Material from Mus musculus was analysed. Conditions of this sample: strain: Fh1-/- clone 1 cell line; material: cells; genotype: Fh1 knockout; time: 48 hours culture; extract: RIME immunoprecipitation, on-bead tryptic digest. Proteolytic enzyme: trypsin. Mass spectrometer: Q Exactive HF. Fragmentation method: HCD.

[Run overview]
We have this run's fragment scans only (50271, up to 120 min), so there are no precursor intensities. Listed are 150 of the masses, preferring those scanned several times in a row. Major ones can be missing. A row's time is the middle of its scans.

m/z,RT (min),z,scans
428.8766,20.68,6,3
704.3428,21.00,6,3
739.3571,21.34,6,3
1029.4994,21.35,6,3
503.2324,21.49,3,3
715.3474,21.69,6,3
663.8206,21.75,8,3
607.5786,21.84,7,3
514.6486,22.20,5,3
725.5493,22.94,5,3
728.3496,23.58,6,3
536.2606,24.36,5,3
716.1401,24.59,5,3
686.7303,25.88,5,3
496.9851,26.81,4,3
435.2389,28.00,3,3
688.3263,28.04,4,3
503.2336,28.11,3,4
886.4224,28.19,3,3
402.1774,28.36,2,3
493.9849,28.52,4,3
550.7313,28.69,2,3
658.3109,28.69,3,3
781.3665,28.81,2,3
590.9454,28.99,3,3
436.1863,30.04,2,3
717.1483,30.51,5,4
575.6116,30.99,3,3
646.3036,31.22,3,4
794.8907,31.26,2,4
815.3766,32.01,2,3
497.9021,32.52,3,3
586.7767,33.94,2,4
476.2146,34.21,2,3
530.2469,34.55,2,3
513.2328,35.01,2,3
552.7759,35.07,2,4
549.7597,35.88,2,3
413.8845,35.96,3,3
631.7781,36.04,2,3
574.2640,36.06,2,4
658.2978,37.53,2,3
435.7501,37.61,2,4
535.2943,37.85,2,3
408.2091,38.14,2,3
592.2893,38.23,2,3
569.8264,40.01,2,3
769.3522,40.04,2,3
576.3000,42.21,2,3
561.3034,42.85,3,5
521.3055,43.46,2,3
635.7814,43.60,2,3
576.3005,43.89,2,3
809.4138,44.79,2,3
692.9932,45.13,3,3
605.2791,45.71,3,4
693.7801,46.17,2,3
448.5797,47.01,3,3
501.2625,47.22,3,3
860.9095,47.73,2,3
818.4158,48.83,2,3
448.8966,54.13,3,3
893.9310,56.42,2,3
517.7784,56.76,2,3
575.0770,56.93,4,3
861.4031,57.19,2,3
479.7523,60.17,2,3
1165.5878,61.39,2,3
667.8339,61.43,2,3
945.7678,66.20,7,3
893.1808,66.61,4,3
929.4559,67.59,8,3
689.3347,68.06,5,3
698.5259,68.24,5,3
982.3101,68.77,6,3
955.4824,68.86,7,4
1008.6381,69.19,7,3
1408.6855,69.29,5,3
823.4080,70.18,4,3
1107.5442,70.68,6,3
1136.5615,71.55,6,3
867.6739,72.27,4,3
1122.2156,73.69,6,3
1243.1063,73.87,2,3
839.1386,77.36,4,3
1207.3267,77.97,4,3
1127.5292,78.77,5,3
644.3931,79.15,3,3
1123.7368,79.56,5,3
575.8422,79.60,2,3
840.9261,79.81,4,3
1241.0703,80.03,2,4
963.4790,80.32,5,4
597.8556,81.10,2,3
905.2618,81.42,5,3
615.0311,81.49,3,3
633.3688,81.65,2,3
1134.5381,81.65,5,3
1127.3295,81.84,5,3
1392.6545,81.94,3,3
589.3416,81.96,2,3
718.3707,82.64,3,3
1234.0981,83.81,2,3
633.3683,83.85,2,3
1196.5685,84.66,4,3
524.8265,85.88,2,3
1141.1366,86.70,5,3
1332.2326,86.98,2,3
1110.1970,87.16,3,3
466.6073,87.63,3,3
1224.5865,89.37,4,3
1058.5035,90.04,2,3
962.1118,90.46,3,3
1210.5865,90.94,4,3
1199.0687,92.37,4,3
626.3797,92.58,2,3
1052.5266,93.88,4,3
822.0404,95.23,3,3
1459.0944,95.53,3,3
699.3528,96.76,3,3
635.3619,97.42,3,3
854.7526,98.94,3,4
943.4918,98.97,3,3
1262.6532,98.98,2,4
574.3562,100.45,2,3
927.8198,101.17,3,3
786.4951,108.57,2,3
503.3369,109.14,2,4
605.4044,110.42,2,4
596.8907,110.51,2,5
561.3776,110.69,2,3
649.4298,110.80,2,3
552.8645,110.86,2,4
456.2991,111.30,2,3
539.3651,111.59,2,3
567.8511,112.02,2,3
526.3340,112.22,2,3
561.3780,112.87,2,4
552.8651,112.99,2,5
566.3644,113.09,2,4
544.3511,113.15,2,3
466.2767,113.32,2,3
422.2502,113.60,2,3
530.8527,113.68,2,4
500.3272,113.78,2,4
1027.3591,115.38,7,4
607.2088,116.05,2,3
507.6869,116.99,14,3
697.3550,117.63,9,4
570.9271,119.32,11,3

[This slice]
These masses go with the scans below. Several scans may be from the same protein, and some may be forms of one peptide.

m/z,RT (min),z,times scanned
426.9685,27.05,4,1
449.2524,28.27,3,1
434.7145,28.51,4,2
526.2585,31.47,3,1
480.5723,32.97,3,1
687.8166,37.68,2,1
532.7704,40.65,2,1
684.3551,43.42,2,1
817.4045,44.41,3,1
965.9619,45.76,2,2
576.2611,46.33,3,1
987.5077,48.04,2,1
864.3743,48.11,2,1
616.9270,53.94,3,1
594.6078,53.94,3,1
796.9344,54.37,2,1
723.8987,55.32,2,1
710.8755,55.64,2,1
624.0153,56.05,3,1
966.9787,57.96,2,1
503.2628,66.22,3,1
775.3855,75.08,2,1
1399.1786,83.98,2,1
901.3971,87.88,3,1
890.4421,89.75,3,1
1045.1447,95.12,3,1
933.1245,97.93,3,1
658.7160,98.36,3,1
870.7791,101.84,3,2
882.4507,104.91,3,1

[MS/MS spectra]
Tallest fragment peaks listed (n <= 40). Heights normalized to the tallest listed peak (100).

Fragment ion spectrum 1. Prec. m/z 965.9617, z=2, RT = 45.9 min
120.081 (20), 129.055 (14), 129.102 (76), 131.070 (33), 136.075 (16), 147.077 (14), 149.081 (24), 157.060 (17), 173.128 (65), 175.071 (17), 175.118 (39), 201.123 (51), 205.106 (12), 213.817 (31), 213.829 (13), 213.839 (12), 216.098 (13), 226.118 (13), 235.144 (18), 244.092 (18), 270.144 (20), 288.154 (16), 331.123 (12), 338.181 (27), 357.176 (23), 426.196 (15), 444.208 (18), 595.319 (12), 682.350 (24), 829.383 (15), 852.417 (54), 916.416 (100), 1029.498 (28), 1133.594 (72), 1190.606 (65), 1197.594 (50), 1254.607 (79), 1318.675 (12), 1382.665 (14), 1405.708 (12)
Peak labels: 175.118 [y1+ +R], 338.181 [y2+ +Y], 595.319 [y5+ +GSL], 682.350 [y6+ +S], 829.383 [y7+ +M[+15.9949]], 916.416 [y8+ +S], 1029.498 [y9+ +L], 1197.594 [y11+ +PA], 1254.607 [y12+ +G], 1382.665 [y13+ +Q], 201.123 [b2+ +SL], 288.154 [b3+ +S], 852.417 [y8-CH4SO+], 1133.594 [y11-CH4SO+], 1190.606 [y12-CH4SO+], 1318.675 [y13-CH4SO+], 1405.708 [y14-CH4SO+], 270.144 [b3-H2O+], 357.176 [b4-H2O+], 444.208 [b5-H2O+], 173.128 [a2+], 147.077 [SS-CO internal], 157.060 [SS-H2O internal], 175.071 [SS internal], 216.098 [SQ internal], 226.118 [GPA internal], 136.075 [Imm-Y]
Top candidate: SLSSSSQGPALSM[+15.9949]SGSLYR
Confidence in the match: 99%
Not ruled out: n/a

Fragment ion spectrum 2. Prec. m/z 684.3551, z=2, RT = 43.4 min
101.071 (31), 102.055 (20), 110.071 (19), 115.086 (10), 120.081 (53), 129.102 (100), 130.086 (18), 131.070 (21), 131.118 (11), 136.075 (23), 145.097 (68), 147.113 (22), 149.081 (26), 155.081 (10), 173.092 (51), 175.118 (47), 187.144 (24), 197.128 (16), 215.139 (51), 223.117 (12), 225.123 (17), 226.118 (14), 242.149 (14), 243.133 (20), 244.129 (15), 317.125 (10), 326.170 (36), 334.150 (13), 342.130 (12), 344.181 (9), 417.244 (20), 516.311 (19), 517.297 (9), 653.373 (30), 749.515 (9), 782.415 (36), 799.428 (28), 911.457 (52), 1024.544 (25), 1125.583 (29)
Peak labels: 175.118 [y1+ +R], 417.244 [y3+ +IE], 516.311 [y4+ +V], 653.373 [y5+ +H], 782.415 [y6+ +E], 911.457 [y7+ +E], 1024.544 [y8+ +I], 1125.583 [y9+ +T], 243.133 [b2+ +EL], 344.181 [b3+ +T], 225.123 [b2-H2O+], 326.170 [b3-H2O+], 102.055 [a1+], 215.139 [a2+], 110.071 [Imm-H]
Top candidate: ELTIEEHVIER
Confidence in the match: 90%
Not ruled out: n/a

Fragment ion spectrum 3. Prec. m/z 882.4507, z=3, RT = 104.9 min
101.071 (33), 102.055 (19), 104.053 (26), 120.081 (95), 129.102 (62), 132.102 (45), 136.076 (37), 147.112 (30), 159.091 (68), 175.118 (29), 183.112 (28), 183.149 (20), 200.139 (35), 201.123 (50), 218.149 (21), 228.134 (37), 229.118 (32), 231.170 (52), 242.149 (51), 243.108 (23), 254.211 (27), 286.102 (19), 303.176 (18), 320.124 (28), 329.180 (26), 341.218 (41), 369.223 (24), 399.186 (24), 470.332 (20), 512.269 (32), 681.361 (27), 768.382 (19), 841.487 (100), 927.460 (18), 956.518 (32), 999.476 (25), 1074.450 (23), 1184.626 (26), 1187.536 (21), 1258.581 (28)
Peak labels: 132.102 [y1+ +L], 231.170 [y2+ +V], 229.118 [b2+ +LD], 1074.450 [b9+], 1187.536 [b10+ +L], 1258.581 [b11+ +A], 341.218 [y3-H2O+], 201.123 [a2+], 101.071 [Imm-Q], 102.055 [Imm-E], 159.091 [Imm-W]
Top candidate: LDTDEEKENLALSLWSESLIQVL
Confidence in the match: 90%
Not ruled out: n/a

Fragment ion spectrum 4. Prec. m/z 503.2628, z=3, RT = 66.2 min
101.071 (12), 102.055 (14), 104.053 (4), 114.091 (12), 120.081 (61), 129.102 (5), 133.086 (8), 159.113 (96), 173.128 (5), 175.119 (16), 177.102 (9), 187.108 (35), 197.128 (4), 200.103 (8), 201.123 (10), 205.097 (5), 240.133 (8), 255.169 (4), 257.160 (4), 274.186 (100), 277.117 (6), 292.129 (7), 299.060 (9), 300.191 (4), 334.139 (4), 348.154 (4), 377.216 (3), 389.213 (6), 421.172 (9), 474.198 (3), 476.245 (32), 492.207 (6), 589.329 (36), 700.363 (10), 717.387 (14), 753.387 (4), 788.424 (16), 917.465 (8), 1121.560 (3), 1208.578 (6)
Peak labels: 175.119 [y1+ +R], 274.186 [y2+ +V], 389.213 [y3+ +D], 476.245 [y4+ +S], 589.329 [y5+ +L], 717.387 [y6+ +Q], 788.424 [y7+ +A], 917.465 [y8+ +E], 1121.560 [y10+ +GF], 1208.578 [y11+ +S], 187.108 [b2+ +SV], 300.191 [b3+ +I], 257.160 [y2-NH3+], 700.363 [y6-NH3+], 159.113 [a2+], 173.128 [IS-CO internal], 177.102 [GF-CO internal], 200.103 [AQ internal], 201.123 [IS internal], 205.097 [GF internal], 277.117 [FE internal], 292.129 [SGF internal], 334.139 [GFE internal], 348.154 [FEA internal], 421.172 [SGFE internal], 101.071 [Imm-Q], 102.055 [Imm-E], 120.081 [Imm-F]
Top candidate: SVISGFEAQLSDVR
Confidence in the match: 99%
Not ruled out: n/a

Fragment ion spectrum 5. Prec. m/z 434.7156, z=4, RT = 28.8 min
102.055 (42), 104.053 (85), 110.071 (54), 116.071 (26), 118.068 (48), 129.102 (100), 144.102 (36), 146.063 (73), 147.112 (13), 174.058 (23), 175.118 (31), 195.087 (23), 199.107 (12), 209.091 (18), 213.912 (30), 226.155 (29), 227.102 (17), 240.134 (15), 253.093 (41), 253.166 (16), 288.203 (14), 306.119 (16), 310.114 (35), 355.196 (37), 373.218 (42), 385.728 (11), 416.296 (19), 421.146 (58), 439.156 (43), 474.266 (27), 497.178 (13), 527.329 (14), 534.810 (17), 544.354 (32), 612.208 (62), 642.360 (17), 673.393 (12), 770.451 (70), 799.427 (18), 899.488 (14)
Peak labels: 147.112 [y1+ +K], 416.296 [y3+ +LR], 544.354 [y4+ +Q], 673.393 [y5+ +E], 770.451 [y6+ +P], 385.728 [y6++], 899.488 [y7+ +E], 174.058 [b1+ +[+42.0106]-M], 497.178 [b4+ +EGH], 612.208 [b5+ +D], 129.102 [y1-H2O+], 527.329 [y4-NH3+], 146.063 [a1+], 310.114 [GHD internal], 355.196 [PKE internal], 439.156 [EGHD internal], 102.055 [Imm-E], 104.053 [Imm-M], 110.071 [Imm-H]
Top candidate: [+42.0106]-MEGHDPKEPEQLRK
Confidence in the match: 99%
Not ruled out: n/a

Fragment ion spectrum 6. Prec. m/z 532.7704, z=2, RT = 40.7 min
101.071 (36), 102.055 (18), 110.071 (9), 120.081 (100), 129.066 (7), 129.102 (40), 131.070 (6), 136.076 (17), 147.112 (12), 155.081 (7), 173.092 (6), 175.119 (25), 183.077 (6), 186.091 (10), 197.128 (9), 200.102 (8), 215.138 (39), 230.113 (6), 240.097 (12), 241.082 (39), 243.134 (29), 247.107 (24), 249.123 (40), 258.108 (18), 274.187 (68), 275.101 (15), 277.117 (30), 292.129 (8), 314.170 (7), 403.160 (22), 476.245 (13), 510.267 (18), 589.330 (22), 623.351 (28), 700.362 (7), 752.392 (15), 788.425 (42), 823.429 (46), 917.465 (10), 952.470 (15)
Relative to scan 4, the neutral mass is about 443.24 Da lighter. The peaks in common include that scan's y1+, y2+, y4+, y5+, y7+ and y8+.
Peak labels: 175.119 [y1+ +R], 274.187 [y2+ +V], 476.245 [y4+ +SD], 589.330 [y5+ +L], 788.425 [y7+ +AQ], 917.465 [y8+ +E], 277.117 [b2+ +FE], 230.113 [y4-NH3++], 700.362 [y6-NH3+], 249.123 [a2+], 200.102 [AQ internal], 101.071 [Imm-Q], 102.055 [Imm-E], 120.081 [Imm-F]
Top candidate: FEAQLSDVR
Confidence in the match: 99%
Not ruled out: n/a

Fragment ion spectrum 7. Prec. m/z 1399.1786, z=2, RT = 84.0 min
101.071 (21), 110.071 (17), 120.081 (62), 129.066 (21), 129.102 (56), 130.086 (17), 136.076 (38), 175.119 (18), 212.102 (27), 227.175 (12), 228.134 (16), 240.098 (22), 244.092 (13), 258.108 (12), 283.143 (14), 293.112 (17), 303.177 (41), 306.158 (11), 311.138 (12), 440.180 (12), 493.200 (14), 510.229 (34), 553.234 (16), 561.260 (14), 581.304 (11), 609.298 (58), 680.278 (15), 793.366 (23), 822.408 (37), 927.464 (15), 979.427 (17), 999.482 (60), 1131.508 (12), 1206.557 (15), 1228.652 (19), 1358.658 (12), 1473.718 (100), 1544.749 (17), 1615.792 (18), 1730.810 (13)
Peak labels: 175.119 [y1+ +R], 306.158 [y2+ +M], 680.278 [y5+ +MNE], 793.366 [y6+ +I], 979.427 [y8+ +GE], 1206.557 [y10+ +NL], 1473.718 [y13+ +PGL], 1544.749 [y14+ +A], 1615.792 [y15+ +A], 1730.810 [y16+ +D], 1358.658 [y12-H2O+], 510.229 [b5-NH3+], 609.298 [b6-NH3+], 822.408 [b8-NH3+], 101.071 [a1+], 228.134 [LN internal], 244.092 [NE internal], 258.108 [DAA internal]
Top candidate: QLGNNVNVEVDAAPGLNLGEIMNEMR
Confidence in the match: 90%
Not ruled out: n/a

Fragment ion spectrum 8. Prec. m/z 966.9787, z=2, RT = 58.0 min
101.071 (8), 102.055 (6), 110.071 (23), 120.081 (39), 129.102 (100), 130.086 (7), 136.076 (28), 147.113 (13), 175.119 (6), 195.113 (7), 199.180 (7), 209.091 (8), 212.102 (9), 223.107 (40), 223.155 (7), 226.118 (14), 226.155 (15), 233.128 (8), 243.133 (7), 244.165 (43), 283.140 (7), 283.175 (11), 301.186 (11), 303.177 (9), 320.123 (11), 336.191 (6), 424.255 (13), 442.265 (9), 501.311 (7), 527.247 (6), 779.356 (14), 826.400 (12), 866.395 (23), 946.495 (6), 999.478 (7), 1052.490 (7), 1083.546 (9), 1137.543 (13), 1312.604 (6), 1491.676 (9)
Peak labels: none
Top candidate: no reliable match

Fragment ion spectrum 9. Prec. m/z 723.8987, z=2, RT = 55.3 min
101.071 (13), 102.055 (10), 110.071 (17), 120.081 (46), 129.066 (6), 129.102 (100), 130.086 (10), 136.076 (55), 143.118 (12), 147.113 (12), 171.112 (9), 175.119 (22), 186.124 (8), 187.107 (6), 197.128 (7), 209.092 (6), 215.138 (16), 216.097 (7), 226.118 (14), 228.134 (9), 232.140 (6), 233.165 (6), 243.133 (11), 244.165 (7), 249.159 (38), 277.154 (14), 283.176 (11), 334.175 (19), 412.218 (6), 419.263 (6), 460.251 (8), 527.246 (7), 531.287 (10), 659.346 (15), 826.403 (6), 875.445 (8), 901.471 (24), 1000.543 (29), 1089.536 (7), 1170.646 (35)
Peak labels: 175.119 [y1+ +R], 460.251 [y4+ +GLD], 531.287 [y5+ +A], 659.346 [y6+ +Q], 901.471 [y7+ +K[+114.0317]], 1000.543 [y8+ +V], 1170.646 [y10+ +GI], 277.154 [b2+ +YI], 334.175 [b3+ +G], 249.159 [a2+], 129.066 [AG internal], 143.118 [IG-CO internal], 171.112 [IG internal], 101.071 [Imm-Q], 136.076 [Imm-Y]
Top candidate: YIGIVK[+114.0317]QAGLDR
Confidence in the match: 90%
Not ruled out: n/a

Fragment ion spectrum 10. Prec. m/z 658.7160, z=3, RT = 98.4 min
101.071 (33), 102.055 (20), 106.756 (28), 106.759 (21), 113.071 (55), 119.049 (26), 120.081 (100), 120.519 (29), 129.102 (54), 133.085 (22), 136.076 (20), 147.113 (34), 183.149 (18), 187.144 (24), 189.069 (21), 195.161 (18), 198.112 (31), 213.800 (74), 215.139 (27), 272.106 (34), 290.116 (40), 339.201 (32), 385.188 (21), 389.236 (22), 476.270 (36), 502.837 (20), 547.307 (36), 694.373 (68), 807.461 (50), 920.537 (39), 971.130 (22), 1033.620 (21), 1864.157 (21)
Peak labels: 147.113 [y1+ +K], 389.236 [y2+ +K[+114.0317]], 476.270 [y3+ +S], 547.307 [y4+ +A], 694.373 [y5+ +F], 807.461 [y6+ +L], 920.537 [y7+ +L], 1033.620 [y8+ +L], 189.069 [b2+ +GM], 290.116 [b3+ +T], 129.102 [y1-H2O+], 272.106 [b3-H2O+], 385.188 [b4-H2O+], 187.144 [TL-CO internal], 215.139 [TL internal], 339.201 [PLQ internal], 101.071 [Imm-Q], 120.081 [Imm-F]
Top candidate: GMTLVTPLQLLLFASK[+114.0317]K
Confidence in the match: 90%
Not ruled out: n/a

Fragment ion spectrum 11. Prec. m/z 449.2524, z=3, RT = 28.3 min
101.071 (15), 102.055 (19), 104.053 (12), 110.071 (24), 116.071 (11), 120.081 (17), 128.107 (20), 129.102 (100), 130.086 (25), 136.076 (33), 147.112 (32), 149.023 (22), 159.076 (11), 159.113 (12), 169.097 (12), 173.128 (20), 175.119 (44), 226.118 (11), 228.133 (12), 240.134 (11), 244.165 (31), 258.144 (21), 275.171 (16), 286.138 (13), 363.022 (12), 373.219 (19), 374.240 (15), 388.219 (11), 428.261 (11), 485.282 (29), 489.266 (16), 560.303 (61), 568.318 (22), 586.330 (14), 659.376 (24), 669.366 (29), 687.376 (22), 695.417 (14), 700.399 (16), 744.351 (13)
Peak labels: 147.112 [y1+ +K], 275.171 [y2+ +Q], 374.240 [y3+ +V], 489.266 [y4+ +D], 560.303 [y5+ +A], 659.376 [y6+ +V], 428.261 [b4+], 485.282 [b5+ +G], 586.330 [b6+ +T], 687.376 [b7+ +T], 129.102 [y1-H2O+], 130.086 [y1-NH3+], 258.144 [y2-NH3+], 568.318 [b6-H2O+], 669.366 [b7-H2O+], 286.138 [VAD internal], 101.071 [Imm-Q]
Top candidate: RLSAGTTVADVQK
Confidence in the match: 99%
Not ruled out: n/a

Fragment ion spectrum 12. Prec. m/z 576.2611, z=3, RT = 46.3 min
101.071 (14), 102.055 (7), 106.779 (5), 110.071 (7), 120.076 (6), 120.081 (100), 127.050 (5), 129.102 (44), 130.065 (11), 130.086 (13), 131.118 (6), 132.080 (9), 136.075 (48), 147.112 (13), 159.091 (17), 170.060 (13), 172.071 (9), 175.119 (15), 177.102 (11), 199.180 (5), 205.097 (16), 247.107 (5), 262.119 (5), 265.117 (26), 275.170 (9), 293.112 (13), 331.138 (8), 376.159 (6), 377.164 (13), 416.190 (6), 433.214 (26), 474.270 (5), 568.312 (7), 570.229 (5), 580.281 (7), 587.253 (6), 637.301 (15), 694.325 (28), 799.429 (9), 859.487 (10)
Peak labels: 175.119 [y1+ +R], 433.214 [y4+ +GNS], 580.281 [y5+ +F], 637.301 [y6+ +G], 694.325 [y7+ +G], 205.097 [b2+ +FG], 262.119 [b3+ +G], 376.159 [b4+ +N], 587.253 [b7+ +PGG], 416.190 [y4-NH3+], 570.229 [b7-NH3+], 177.102 [a2+], 172.071 [GN internal], 101.071 [Imm-Q], 120.081 [Imm-F]
Top candidate: FGGNPGGFGNQGGFGNSR
Confidence in the match: 99%
Not ruled out: n/a

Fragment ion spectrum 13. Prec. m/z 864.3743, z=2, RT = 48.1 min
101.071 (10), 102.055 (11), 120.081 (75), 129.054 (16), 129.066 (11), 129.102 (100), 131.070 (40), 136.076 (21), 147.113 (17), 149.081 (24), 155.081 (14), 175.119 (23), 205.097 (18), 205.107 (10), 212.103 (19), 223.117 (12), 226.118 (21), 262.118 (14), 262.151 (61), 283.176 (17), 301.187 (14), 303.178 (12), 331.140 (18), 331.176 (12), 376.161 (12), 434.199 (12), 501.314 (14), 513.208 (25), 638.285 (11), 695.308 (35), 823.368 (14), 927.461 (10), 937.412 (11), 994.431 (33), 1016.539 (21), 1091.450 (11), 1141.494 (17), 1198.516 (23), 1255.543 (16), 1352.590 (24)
Relative to scan 12, this peptide measures about 0.97 Da heavier. Shared peaks include scan 12's b2+, b3+, b4+ and y1+. Shifted by that mass: scan 12's y6+ to 638.285, y7+ to 695.308.
Peak labels: 175.119 [y1+ +R], 262.151 [y2+ +S], 434.199 [y4+ +GN[+0.9840]], 638.285 [y6+ +GF], 695.308 [y7+ +G], 823.368 [y8+ +Q], 937.412 [y9+ +N], 994.431 [y10+ +G], 1141.494 [y11+ +F], 1198.516 [y12+ +G], 1255.543 [y13+ +G], 1352.590 [y14+ +P], 205.097 [b2+ +FG], 262.118 [b3+ +G], 376.161 [b4+ +N], 513.208 [b6-NH3+], 155.081 [PG internal], 212.103 [NP internal], 101.071 [Imm-Q], 120.081 [Imm-F]
Top candidate: FGGNPGGFGNQGGFGN[+0.9840]SR
Confidence in the match: 99%
Not ruled out: n/a

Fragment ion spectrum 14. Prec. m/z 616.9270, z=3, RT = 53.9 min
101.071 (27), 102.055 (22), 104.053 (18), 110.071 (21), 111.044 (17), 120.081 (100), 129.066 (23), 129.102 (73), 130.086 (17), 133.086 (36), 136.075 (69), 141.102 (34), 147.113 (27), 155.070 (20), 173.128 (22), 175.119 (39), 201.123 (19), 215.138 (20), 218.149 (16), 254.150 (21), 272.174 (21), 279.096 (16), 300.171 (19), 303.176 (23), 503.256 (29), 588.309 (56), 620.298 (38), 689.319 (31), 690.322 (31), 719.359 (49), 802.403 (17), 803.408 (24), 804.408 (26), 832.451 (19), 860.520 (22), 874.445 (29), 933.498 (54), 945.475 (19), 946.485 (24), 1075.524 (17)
Peak labels: 175.119 [y1+ +R], 588.309 [y5+], 719.359 [y6+ +M], 279.096 [b2+ +YD], 102.055 [Imm-E], 104.053 [Imm-M], 120.081 [Imm-F], 136.075 [Imm-Y]
Top candidate: YDAFGEDSSSAMGIENR
Confidence in the match: 90%
Not ruled out: n/a

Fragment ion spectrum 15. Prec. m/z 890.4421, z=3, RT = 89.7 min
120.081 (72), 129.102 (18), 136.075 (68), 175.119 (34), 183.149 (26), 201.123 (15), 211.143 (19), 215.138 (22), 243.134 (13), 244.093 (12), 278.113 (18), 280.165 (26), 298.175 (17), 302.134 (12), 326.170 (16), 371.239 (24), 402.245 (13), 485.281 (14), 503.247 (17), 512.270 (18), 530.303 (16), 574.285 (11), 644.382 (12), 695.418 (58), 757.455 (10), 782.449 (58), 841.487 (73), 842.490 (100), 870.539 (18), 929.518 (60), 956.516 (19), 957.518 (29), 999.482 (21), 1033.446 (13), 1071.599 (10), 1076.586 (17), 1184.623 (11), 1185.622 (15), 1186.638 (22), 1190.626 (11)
Peak labels: 175.119 [y1+ +R], 371.239 [y3+ +PV], 485.281 [y4+ +N], 695.418 [y6+ +PL], 782.449 [y7+ +S], 929.518 [y8+ +F], 1076.586 [y9+ +F], 1190.626 [y10+ +N], 280.165 [SPL-H2O internal], 298.175 [SPL internal], 302.134 [ATE internal], 503.247 [PYK[+114.0317] internal], 574.285 [PYK[+114.0317]A internal], 120.081 [Imm-F], 136.075 [Imm-Y]
Top candidate: GLPYK[+114.0317]ATENDIYNFFSPLNPVR
Confidence in the match: 35%
Not ruled out: n/a

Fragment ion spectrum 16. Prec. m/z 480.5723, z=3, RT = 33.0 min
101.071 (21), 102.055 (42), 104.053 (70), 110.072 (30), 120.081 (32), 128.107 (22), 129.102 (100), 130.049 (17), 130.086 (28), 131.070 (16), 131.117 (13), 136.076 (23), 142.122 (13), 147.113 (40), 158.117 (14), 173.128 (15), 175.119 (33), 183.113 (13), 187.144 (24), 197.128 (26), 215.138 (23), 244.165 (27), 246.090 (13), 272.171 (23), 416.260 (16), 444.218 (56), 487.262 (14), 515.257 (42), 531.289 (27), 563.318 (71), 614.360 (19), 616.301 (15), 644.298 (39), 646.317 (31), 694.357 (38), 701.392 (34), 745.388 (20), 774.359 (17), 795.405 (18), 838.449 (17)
Peak labels: 175.119 [y1+ +R], 272.171 [y2+ +P], 614.360 [y5+ +TLQ], 701.392 [y6+ +S], 838.449 [y7+ +H], 246.090 [b2+ +MN], 646.317 [y11-NH3++], 101.071 [Imm-Q], 104.053 [Imm-M], 110.072 [Imm-H]
Top candidate: MNLQDHSTLQPR
Confidence in the match: 99%
Not ruled out: n/a

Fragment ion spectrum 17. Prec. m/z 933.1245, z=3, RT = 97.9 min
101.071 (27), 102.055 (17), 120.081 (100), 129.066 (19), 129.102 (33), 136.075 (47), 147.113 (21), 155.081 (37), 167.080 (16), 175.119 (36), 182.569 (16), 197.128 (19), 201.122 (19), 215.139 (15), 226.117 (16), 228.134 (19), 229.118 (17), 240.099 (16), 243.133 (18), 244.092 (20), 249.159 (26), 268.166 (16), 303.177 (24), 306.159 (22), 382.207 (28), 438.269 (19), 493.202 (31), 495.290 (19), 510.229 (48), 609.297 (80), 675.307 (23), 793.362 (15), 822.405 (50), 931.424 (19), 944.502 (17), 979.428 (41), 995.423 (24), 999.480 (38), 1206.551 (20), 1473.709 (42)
The same neutral mass as scan 7, in a different charge state, but 14 min later. Recurring here: scan 7's y1+, y2+, y6+, y8+, y10+ and y13+.
Peak labels: 175.119 [y1+ +R], 306.159 [y2+ +M], 793.362 [y6+], 979.428 [y8+ +GE], 1206.551 [y10+ +NL], 1473.709 [y13+ +PGL], 510.229 [b5-NH3+], 609.297 [b6-NH3+], 822.405 [b8-NH3+], 101.071 [a1+], 226.117 [APG internal], 268.166 [PGL internal], 382.207 [PGLN internal], 495.290 [PGLNL internal], 102.055 [Imm-E]
Top candidate: QLGNNVNVEVDAAPGLNLGEIMNEMR
Confidence in the match: 60%
Not ruled out: n/a

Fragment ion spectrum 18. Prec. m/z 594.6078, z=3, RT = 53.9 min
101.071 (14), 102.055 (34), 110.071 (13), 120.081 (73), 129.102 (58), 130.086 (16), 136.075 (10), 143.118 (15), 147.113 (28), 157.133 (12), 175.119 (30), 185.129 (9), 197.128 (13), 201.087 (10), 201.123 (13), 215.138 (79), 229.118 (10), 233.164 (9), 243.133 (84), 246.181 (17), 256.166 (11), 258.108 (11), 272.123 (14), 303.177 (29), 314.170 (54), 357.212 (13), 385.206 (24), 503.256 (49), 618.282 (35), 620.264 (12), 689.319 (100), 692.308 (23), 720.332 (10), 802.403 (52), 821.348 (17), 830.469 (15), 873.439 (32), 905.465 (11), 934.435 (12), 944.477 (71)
Peak labels: 147.113 [y1+ +K], 246.181 [y2+ +V], 692.308 [y6+], 821.348 [y7+ +E], 934.435 [y8+ +L], 620.264 [b6+], 129.102 [y1-H2O+], 130.086 [y1-NH3+], 101.071 [a1+], 102.055 [Imm-E], 120.081 [Imm-F]
Top candidate: QSGEAFVELESEDDVK
Confidence in the match: 90%
Not ruled out: n/a

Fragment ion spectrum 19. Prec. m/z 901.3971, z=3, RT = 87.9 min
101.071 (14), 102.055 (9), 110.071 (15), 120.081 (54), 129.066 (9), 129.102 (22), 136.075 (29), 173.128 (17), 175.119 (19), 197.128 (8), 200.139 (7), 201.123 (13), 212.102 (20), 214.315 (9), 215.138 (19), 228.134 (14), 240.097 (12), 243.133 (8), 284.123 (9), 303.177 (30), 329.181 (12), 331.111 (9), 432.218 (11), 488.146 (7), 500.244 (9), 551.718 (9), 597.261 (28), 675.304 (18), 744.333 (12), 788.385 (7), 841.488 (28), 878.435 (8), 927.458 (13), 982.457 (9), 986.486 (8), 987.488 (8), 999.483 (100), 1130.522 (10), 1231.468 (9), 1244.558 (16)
Peak labels: 744.333 [y12++], 129.102 [y1-H2O+], 240.097 [b2-NH3+], 101.071 [a1+], 102.055 [Imm-E]
Top candidate: QQEEEAEEELEDEEEVIEDPRK
Confidence in the match: 55%
Not ruled out: n/a

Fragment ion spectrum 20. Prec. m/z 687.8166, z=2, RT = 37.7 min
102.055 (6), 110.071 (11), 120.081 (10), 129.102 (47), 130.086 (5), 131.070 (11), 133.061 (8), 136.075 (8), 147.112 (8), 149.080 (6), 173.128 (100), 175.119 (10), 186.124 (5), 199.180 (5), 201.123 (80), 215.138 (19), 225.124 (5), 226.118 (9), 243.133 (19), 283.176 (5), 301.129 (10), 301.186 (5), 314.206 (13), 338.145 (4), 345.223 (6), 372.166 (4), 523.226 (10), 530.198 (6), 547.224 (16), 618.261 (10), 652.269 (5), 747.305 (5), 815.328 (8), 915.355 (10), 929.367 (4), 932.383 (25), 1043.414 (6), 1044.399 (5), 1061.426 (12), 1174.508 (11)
Peak labels: 133.061 [y1+ +N], 547.224 [y4+ +HYN], 618.261 [y5+ +A], 747.305 [y6+ +E], 932.383 [y8+ +GQ], 1061.426 [y9+ +E], 1174.508 [y10+ +L], 201.123 [b2+ +SL], 314.206 [b3+ +L], 530.198 [y4-NH3+], 915.355 [y8-NH3+], 1043.414 [y9-H2O+], 1044.399 [y9-NH3+], 173.128 [a2+], 215.138 [LE-CO internal], 225.124 [LE-H2O internal], 243.133 [LE internal], 301.129 [HY internal], 338.145 [EAH internal], 372.166 [AHY internal], 102.055 [Imm-E], 110.071 [Imm-H], 136.075 [Imm-Y]
Top candidate: SLLEGQEAHYNN
Confidence in the match: 99%
Not ruled out: n/a

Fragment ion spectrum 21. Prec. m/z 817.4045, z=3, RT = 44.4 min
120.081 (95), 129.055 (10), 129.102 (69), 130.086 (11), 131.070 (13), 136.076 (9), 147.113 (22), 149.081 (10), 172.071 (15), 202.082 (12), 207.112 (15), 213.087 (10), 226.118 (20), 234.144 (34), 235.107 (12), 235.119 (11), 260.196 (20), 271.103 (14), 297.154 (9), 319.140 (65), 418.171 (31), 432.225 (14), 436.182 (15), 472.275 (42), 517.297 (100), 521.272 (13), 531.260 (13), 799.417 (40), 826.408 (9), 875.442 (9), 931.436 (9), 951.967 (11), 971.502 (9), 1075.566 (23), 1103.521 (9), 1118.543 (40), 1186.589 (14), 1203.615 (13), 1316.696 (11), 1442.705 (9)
Peak labels: 147.113 [y1+ +K], 260.196 [y2+ +L], 472.275 [y4+ +PD], 799.417 [y7+ +PTE], 971.502 [y9+ +AT], 1442.705 [y15+], 235.107 [b2+ +FS], 436.182 [b4+ +NS], 129.102 [y1-H2O+], 130.086 [y1-NH3+], 418.171 [b4-H2O+], 531.260 [b5-H2O+], 1118.543 [b11-H2O+], 207.112 [a2+], 202.082 [SN internal], 213.087 [PD internal], 226.118 [PQ internal], 235.119 [PH internal], 120.081 [Imm-F]
Top candidate: FSNSIPQPHAGNSAAATPTEPDLK
Confidence in the match: 90%
Not ruled out: n/a
Likely interfering peptide: NGFIQSLKDDPSVSK [z=2] - 172.071 [b2+], 234.144 [y2+], 319.140 [b3+], 432.225 [b4+], 517.297 [y5+], 875.442 [y8+], 1075.566 [y10+], 1203.615 [y11+], 1316.696 [y12+]

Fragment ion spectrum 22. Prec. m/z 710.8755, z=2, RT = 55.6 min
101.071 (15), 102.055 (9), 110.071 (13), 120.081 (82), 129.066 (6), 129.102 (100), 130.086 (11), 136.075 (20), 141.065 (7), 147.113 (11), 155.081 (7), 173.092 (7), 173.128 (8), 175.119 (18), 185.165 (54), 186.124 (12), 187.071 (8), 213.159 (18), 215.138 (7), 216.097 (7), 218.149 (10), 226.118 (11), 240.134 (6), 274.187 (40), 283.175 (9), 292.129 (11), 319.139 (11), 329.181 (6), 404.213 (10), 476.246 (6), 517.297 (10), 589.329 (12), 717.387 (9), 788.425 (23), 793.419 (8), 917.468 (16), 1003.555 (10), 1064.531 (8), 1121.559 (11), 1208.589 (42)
Against scan 4, the neutral mass is about 87.03 Da lighter. Shared peaks include scan 4's y2+, y4+, y5+, y6+, y7+, y8+, y10+ and y11+. Shifted by that mass: scan 4's b3+ to 213.159 (b2+ here).
Peak labels: 175.119 [y1+ +R], 274.187 [y2+ +V], 476.246 [y4+ +SD], 589.329 [y5+ +L], 717.387 [y6+ +Q], 788.425 [y7+ +A], 917.468 [y8+ +E], 1064.531 [y9+ +F], 1121.559 [y10+ +G], 1208.589 [y11+ +S], 213.159 [b2+ +VI], 185.165 [a2+], 292.129 [SGF internal], 329.181 [QLS internal], 101.071 [Imm-Q], 102.055 [Imm-E], 120.081 [Imm-F]
Top candidate: VISGFEAQLSDVR
Confidence in the match: 99%
Not ruled out: n/a

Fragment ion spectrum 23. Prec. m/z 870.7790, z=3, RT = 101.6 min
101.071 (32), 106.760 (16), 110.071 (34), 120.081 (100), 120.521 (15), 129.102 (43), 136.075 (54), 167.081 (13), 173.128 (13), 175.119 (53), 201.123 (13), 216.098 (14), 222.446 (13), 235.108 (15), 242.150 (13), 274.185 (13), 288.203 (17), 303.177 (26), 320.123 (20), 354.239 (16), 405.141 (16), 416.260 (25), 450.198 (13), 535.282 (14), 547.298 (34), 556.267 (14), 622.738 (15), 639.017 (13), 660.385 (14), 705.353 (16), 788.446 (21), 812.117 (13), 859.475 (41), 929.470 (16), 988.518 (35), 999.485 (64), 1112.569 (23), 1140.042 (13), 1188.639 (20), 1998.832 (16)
Peak labels: 175.119 [y1+ +R], 288.203 [y2+ +I], 416.260 [y3+ +Q], 547.298 [y4+ +M], 660.385 [y5+ +L], 788.446 [y6+ +Q], 859.475 [y7+ +A], 988.518 [y8+ +E], 1188.639 [y10+ +SL], 235.108 [b2+ +YA], 450.198 [b4+ +SQ], 705.353 [b7+ +LAA], 929.470 [b9-NH3+], 405.141 [QEM[+15.9949] internal], 101.071 [Imm-Q], 136.075 [Imm-Y]
Top candidate: YASQLAAIQEM[+15.9949]LSSLEAQLMQIR
Confidence in the match: 99%
Not ruled out: n/a

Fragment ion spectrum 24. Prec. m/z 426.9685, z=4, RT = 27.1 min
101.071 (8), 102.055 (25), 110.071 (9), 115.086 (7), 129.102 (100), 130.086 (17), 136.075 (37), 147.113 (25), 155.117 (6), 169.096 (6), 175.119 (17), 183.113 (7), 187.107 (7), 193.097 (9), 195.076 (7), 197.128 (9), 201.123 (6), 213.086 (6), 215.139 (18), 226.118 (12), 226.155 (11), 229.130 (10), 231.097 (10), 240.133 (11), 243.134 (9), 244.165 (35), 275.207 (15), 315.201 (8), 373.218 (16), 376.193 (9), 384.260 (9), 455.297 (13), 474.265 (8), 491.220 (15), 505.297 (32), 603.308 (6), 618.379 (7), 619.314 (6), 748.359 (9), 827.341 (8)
Peak labels: 147.113 [y1+ +K], 275.207 [y2+ +K], 505.297 [y4+ +TE], 618.379 [y5+ +I], 243.134 [b2+ +IE], 129.102 [y1-H2O+], 130.086 [y1-NH3+], 215.139 [a2+], 102.055 [Imm-E]
Top candidate: IEEVDKEDEITEKK
Confidence in the match: 90%
Not ruled out: n/a

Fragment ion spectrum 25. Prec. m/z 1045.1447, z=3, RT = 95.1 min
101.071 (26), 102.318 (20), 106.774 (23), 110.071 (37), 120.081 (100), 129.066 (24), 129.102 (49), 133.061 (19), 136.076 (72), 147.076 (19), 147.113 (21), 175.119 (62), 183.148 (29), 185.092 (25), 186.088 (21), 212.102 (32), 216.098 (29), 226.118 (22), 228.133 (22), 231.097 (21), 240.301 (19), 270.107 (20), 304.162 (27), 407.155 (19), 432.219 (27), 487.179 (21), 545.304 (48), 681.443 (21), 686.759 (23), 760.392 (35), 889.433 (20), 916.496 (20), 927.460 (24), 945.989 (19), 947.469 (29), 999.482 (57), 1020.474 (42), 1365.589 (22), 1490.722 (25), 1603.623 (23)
Peak labels: 175.119 [y1+ +R], 304.162 [y2+ +E], 432.219 [y3+ +Q], 545.304 [y4+ +L], 760.392 [y6+ +SQ], 889.433 [y7+ +E], 1020.474 [y8+ +M], 1365.589 [y11+ +SEE], 487.179 [b5+], 101.071 [Imm-Q], 120.081 [Imm-F]
Top candidate: GDGQEPAFSFLATLASSSSEEMESQLQER picked at isotope +2
Confidence in the match: 90%
Not ruled out: n/a

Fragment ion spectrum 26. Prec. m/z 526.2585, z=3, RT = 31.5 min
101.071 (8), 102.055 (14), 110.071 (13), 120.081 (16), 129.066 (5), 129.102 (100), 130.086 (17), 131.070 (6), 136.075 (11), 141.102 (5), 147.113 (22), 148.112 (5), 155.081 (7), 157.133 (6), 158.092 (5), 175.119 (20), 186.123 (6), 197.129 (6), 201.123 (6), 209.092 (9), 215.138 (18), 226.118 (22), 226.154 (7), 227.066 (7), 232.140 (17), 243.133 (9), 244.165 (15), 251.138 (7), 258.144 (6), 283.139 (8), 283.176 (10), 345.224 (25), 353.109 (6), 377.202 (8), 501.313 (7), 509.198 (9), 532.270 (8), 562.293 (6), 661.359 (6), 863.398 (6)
Relative to scan 24, the neutral mass is about 128.09 Da lighter. Shared peaks include that scan's b2+ and y1+. Shifted by that mass: that scan's y4+ to 377.202 (y3+ here).
Peak labels: 147.113 [y1+ +K], 377.202 [y3+ +TE], 863.398 [y7+], 243.133 [b2+ +IE], 129.102 [y1-H2O+], 130.086 [y1-NH3+], 258.144 [y2-H2O+], 215.138 [a2+], 102.055 [Imm-E]
Top candidate: IEEVDKEDEITEK
Confidence in the match: 90%
Not ruled out: n/a

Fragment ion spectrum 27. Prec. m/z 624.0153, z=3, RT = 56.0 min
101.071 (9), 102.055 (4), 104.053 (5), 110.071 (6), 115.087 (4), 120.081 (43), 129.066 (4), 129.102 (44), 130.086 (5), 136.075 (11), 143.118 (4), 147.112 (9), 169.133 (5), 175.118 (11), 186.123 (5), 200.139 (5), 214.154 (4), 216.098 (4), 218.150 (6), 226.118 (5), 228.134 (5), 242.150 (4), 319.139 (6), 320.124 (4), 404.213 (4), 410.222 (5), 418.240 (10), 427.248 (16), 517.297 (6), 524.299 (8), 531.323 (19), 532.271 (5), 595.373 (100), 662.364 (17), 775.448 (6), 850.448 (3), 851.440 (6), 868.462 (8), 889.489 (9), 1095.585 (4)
Peak labels: 175.118 [y1+ +R], 418.240 [y4+ +GSV], 531.323 [y5+ +I], 662.364 [y6+ +M], 775.448 [y7+ +L], 889.489 [y8+ +N], 242.150 [b2+ +QI], 868.462 [b9+], 1095.585 [b11+ +IN], 850.448 [b9-H2O+], 851.440 [b9-NH3+], 101.071 [a1+], 214.154 [a2+], 104.053 [Imm-M]
Top candidate: QISRPSAAGINLMIGSVR
Confidence in the match: 90%
Not ruled out: n/a

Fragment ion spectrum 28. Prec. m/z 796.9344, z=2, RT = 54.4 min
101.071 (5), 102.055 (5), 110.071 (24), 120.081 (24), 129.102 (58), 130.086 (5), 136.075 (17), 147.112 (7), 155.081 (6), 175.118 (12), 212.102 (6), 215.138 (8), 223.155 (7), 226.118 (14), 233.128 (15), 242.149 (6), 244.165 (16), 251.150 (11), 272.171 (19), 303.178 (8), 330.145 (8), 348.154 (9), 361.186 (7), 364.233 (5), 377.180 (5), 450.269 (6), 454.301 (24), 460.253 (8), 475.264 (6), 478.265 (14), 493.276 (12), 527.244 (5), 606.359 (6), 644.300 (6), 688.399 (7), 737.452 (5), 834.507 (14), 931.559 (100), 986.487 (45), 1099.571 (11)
Peak labels: 147.112 [y1+ +K], 244.165 [y2+ +P], 454.301 [y4+ +PL], 737.452 [y7+ +PSV], 834.507 [y8+ +P], 931.559 [y9+ +P], 226.118 [b3+ +AGP], 129.102 [y1-H2O+], 130.086 [y1-NH3+], 644.300 [b7-H2O+], 101.071 [a2+], 330.145 [PYS-H2O internal], 348.154 [PYS internal], 478.265 [PPPSV internal], 136.075 [Imm-Y]
Top candidate: AGPYSSVPPPSVPLPK
Confidence in the match: 90%
Not ruled out: n/a

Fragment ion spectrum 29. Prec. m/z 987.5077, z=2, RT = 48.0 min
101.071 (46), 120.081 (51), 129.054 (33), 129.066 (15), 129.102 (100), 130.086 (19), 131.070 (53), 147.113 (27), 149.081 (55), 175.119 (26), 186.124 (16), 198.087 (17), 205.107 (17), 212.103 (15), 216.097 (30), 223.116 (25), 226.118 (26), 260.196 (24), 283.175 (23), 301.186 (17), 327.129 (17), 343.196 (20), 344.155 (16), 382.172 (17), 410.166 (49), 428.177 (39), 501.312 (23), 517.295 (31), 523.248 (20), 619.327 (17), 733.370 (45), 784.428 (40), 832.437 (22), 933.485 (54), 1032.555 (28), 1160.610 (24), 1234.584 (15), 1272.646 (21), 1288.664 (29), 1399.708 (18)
Peak labels: 147.113 [y1+ +K], 260.196 [y2+ +L], 619.327 [y5+ +TEE], 733.370 [y6+ +N], 832.437 [y7+ +V], 933.485 [y8+ +T], 1032.555 [y9+ +V], 1160.610 [y10+ +Q], 1288.664 [y11+ +Q], 216.097 [b2+ +QS], 344.155 [b3+ +Q], 129.102 [y1-H2O+], 130.086 [y1-NH3+], 1399.708 [y12-NH3+], 198.087 [b2-H2O+], 327.129 [b3-NH3+], 428.177 [b4-NH3+], 101.071 [a1+], 343.196 [QTL internal]
Top candidate: QSQTLQQQVTVNTEELK
Confidence in the match: 99%
Not ruled out: n/a

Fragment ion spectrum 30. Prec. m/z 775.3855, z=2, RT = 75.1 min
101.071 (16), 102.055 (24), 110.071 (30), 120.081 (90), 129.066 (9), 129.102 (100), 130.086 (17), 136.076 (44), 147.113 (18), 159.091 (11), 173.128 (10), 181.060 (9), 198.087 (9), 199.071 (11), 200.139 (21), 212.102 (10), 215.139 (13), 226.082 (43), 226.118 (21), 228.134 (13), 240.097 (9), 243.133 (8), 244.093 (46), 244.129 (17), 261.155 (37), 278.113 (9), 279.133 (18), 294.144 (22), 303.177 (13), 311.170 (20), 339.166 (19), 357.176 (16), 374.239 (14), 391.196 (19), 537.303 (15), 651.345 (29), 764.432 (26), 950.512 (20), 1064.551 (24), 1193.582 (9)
Peak labels: 147.113 [y1+ +K], 261.155 [y2+ +N], 374.239 [y3+ +L], 537.303 [y4+ +Y], 651.345 [y5+ +N], 764.432 [y6+ +L], 950.512 [y7+ +W], 1064.551 [y8+ +N], 1193.582 [y9+ +E], 244.093 [b2+ +EN], 357.176 [b3+ +L], 129.102 [y1-H2O+], 130.086 [y1-NH3+], 244.129 [y2-NH3+], 226.082 [b2-H2O+], 339.166 [b3-H2O+], 102.055 [a1+], 200.139 [NL-CO internal], 215.139 [LE-CO internal], 228.134 [NL internal], 243.133 [LE internal], 278.113 [NY internal], 391.196 [LNY internal], 136.076 [Imm-Y], 159.091 [Imm-W]
Top candidate: ENLENWLNYLNK
Confidence in the match: 99%
Not ruled out: n/a

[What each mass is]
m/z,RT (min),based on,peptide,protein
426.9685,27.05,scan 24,IEEVDKEDEITEKK,Nop58
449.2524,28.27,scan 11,RLSAGTTVADVQK,Phldb2
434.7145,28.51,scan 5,[+42.0106]-MEGHDPKEPEQLRK,a variant or close relative of Hnrnpa3
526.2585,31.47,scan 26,IEEVDKEDEITEK,Nop58
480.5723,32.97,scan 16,MNLQDHSTLQPR,Phldb2
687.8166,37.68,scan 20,SLLEGQEAHYNN,Krt19 (or a close relative)
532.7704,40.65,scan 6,FEAQLSDVR,Krt19 (or a close relative)
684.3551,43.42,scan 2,ELTIEEHVIER,Noc3l
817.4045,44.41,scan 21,FSNSIPQPHAGNSAAATPTEPDLK,Nop2
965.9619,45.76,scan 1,SLSSSSQGPALSM[+15.9949]SGSLYR,Krt20 (or a close relative)
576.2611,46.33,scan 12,FGGNPGGFGNQGGFGNSR,Tardbp
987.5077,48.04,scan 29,QSQTLQQQVTVNTEELK,Krt20 (or a close relative)
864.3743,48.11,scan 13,FGGNPGGFGNQGGFGN[+0.9840]SR,Tardbp
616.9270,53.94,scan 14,YDAFGEDSSSAMGIENR,Nop58
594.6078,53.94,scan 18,QSGEAFVELESEDDVK,Hnrnpf
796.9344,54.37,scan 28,AGPYSSVPPPSVPLPK,Nolc1
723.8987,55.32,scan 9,YIGIVK[+114.0317]QAGLDR,Hnrnpf
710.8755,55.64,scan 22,VISGFEAQLSDVR,Krt19 (or a close relative)
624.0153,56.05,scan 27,QISRPSAAGINLMIGSVR,Dhx9
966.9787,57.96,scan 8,not assigned,-
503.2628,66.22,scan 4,SVISGFEAQLSDVR,Krt19 (or a close relative)
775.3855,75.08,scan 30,ENLENWLNYLNK,Gnl3
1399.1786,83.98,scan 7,QLGNNVNVEVDAAPGLNLGEIMNEMR,Krt20 (or a close relative)
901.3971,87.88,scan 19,QQEEEAEEELEDEEEVIEDPRK (uncertain),"Noc3l, if the peptide is right"
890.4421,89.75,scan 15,GLPYK[+114.0317]ATENDIYNFFSPLNPVR (only a guess),"Hnrnpf, if the peptide is right"
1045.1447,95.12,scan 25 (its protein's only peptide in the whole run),GDGQEPAFSFLATLASSSSEEMESQLQER picked at isotope +2,Rnf20 (rests on one peptide)
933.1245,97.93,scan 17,QLGNNVNVEVDAAPGLNLGEIMNEMR (uncertain),"Krt20 (or a close relative), if the peptide is right"
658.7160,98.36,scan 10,GMTLVTPLQLLLFASK[+114.0317]K,Dhx9
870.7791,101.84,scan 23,YASQLAAIQEM[+15.9949]LSSLEAQLMQIR,Krt20 (or a close relative)
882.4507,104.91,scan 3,LDTDEEKENLALSLWSESLIQVL,Riox2

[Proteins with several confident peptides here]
- Scans 1, 7, 23 and 29: 4 peptides of Keratin, type I cytoskeletal 20 (Krt20, Q9D312). These scans cover residues 11-29, 225-250, 271-287 and 328-350 of its 431 residues. Scan 17 may belong here too.
- Scans 4, 6, 20 and 22: 4 peptides of Keratin, type I cytoskeletal 19 (Krt19, P19001). These scans cover residues 343-356 and 385-396 of its 403 residues.
- Scans 9 and 18: 2 peptides of Heterogeneous nuclear ribonucleoprotein F (Hnrnpf, Q9Z2X1). These scans cover residues 53-68 and 219-230 of its 415 residues. Scan 15 may belong here too.
- Scans 10 and 27: 2 peptides of ATP-dependent RNA helicase A (Dhx9, O70133). These scans cover residues 1060-1076 and 1138-1155 of its 1380 residues.
- Scans 11 and 16: 2 peptides of Pleckstrin homology-like domain family B member 2 (Phldb2, Q8K1N2). These scans cover residues 210-221 and 463-475 of its 1249 residues.
- Scans 14, 24 and 26: 3 peptides of Nucleolar protein 58 (Nop58, Q6DFW4). These scans cover residues 372-388 and 445-458 of its 536 residues.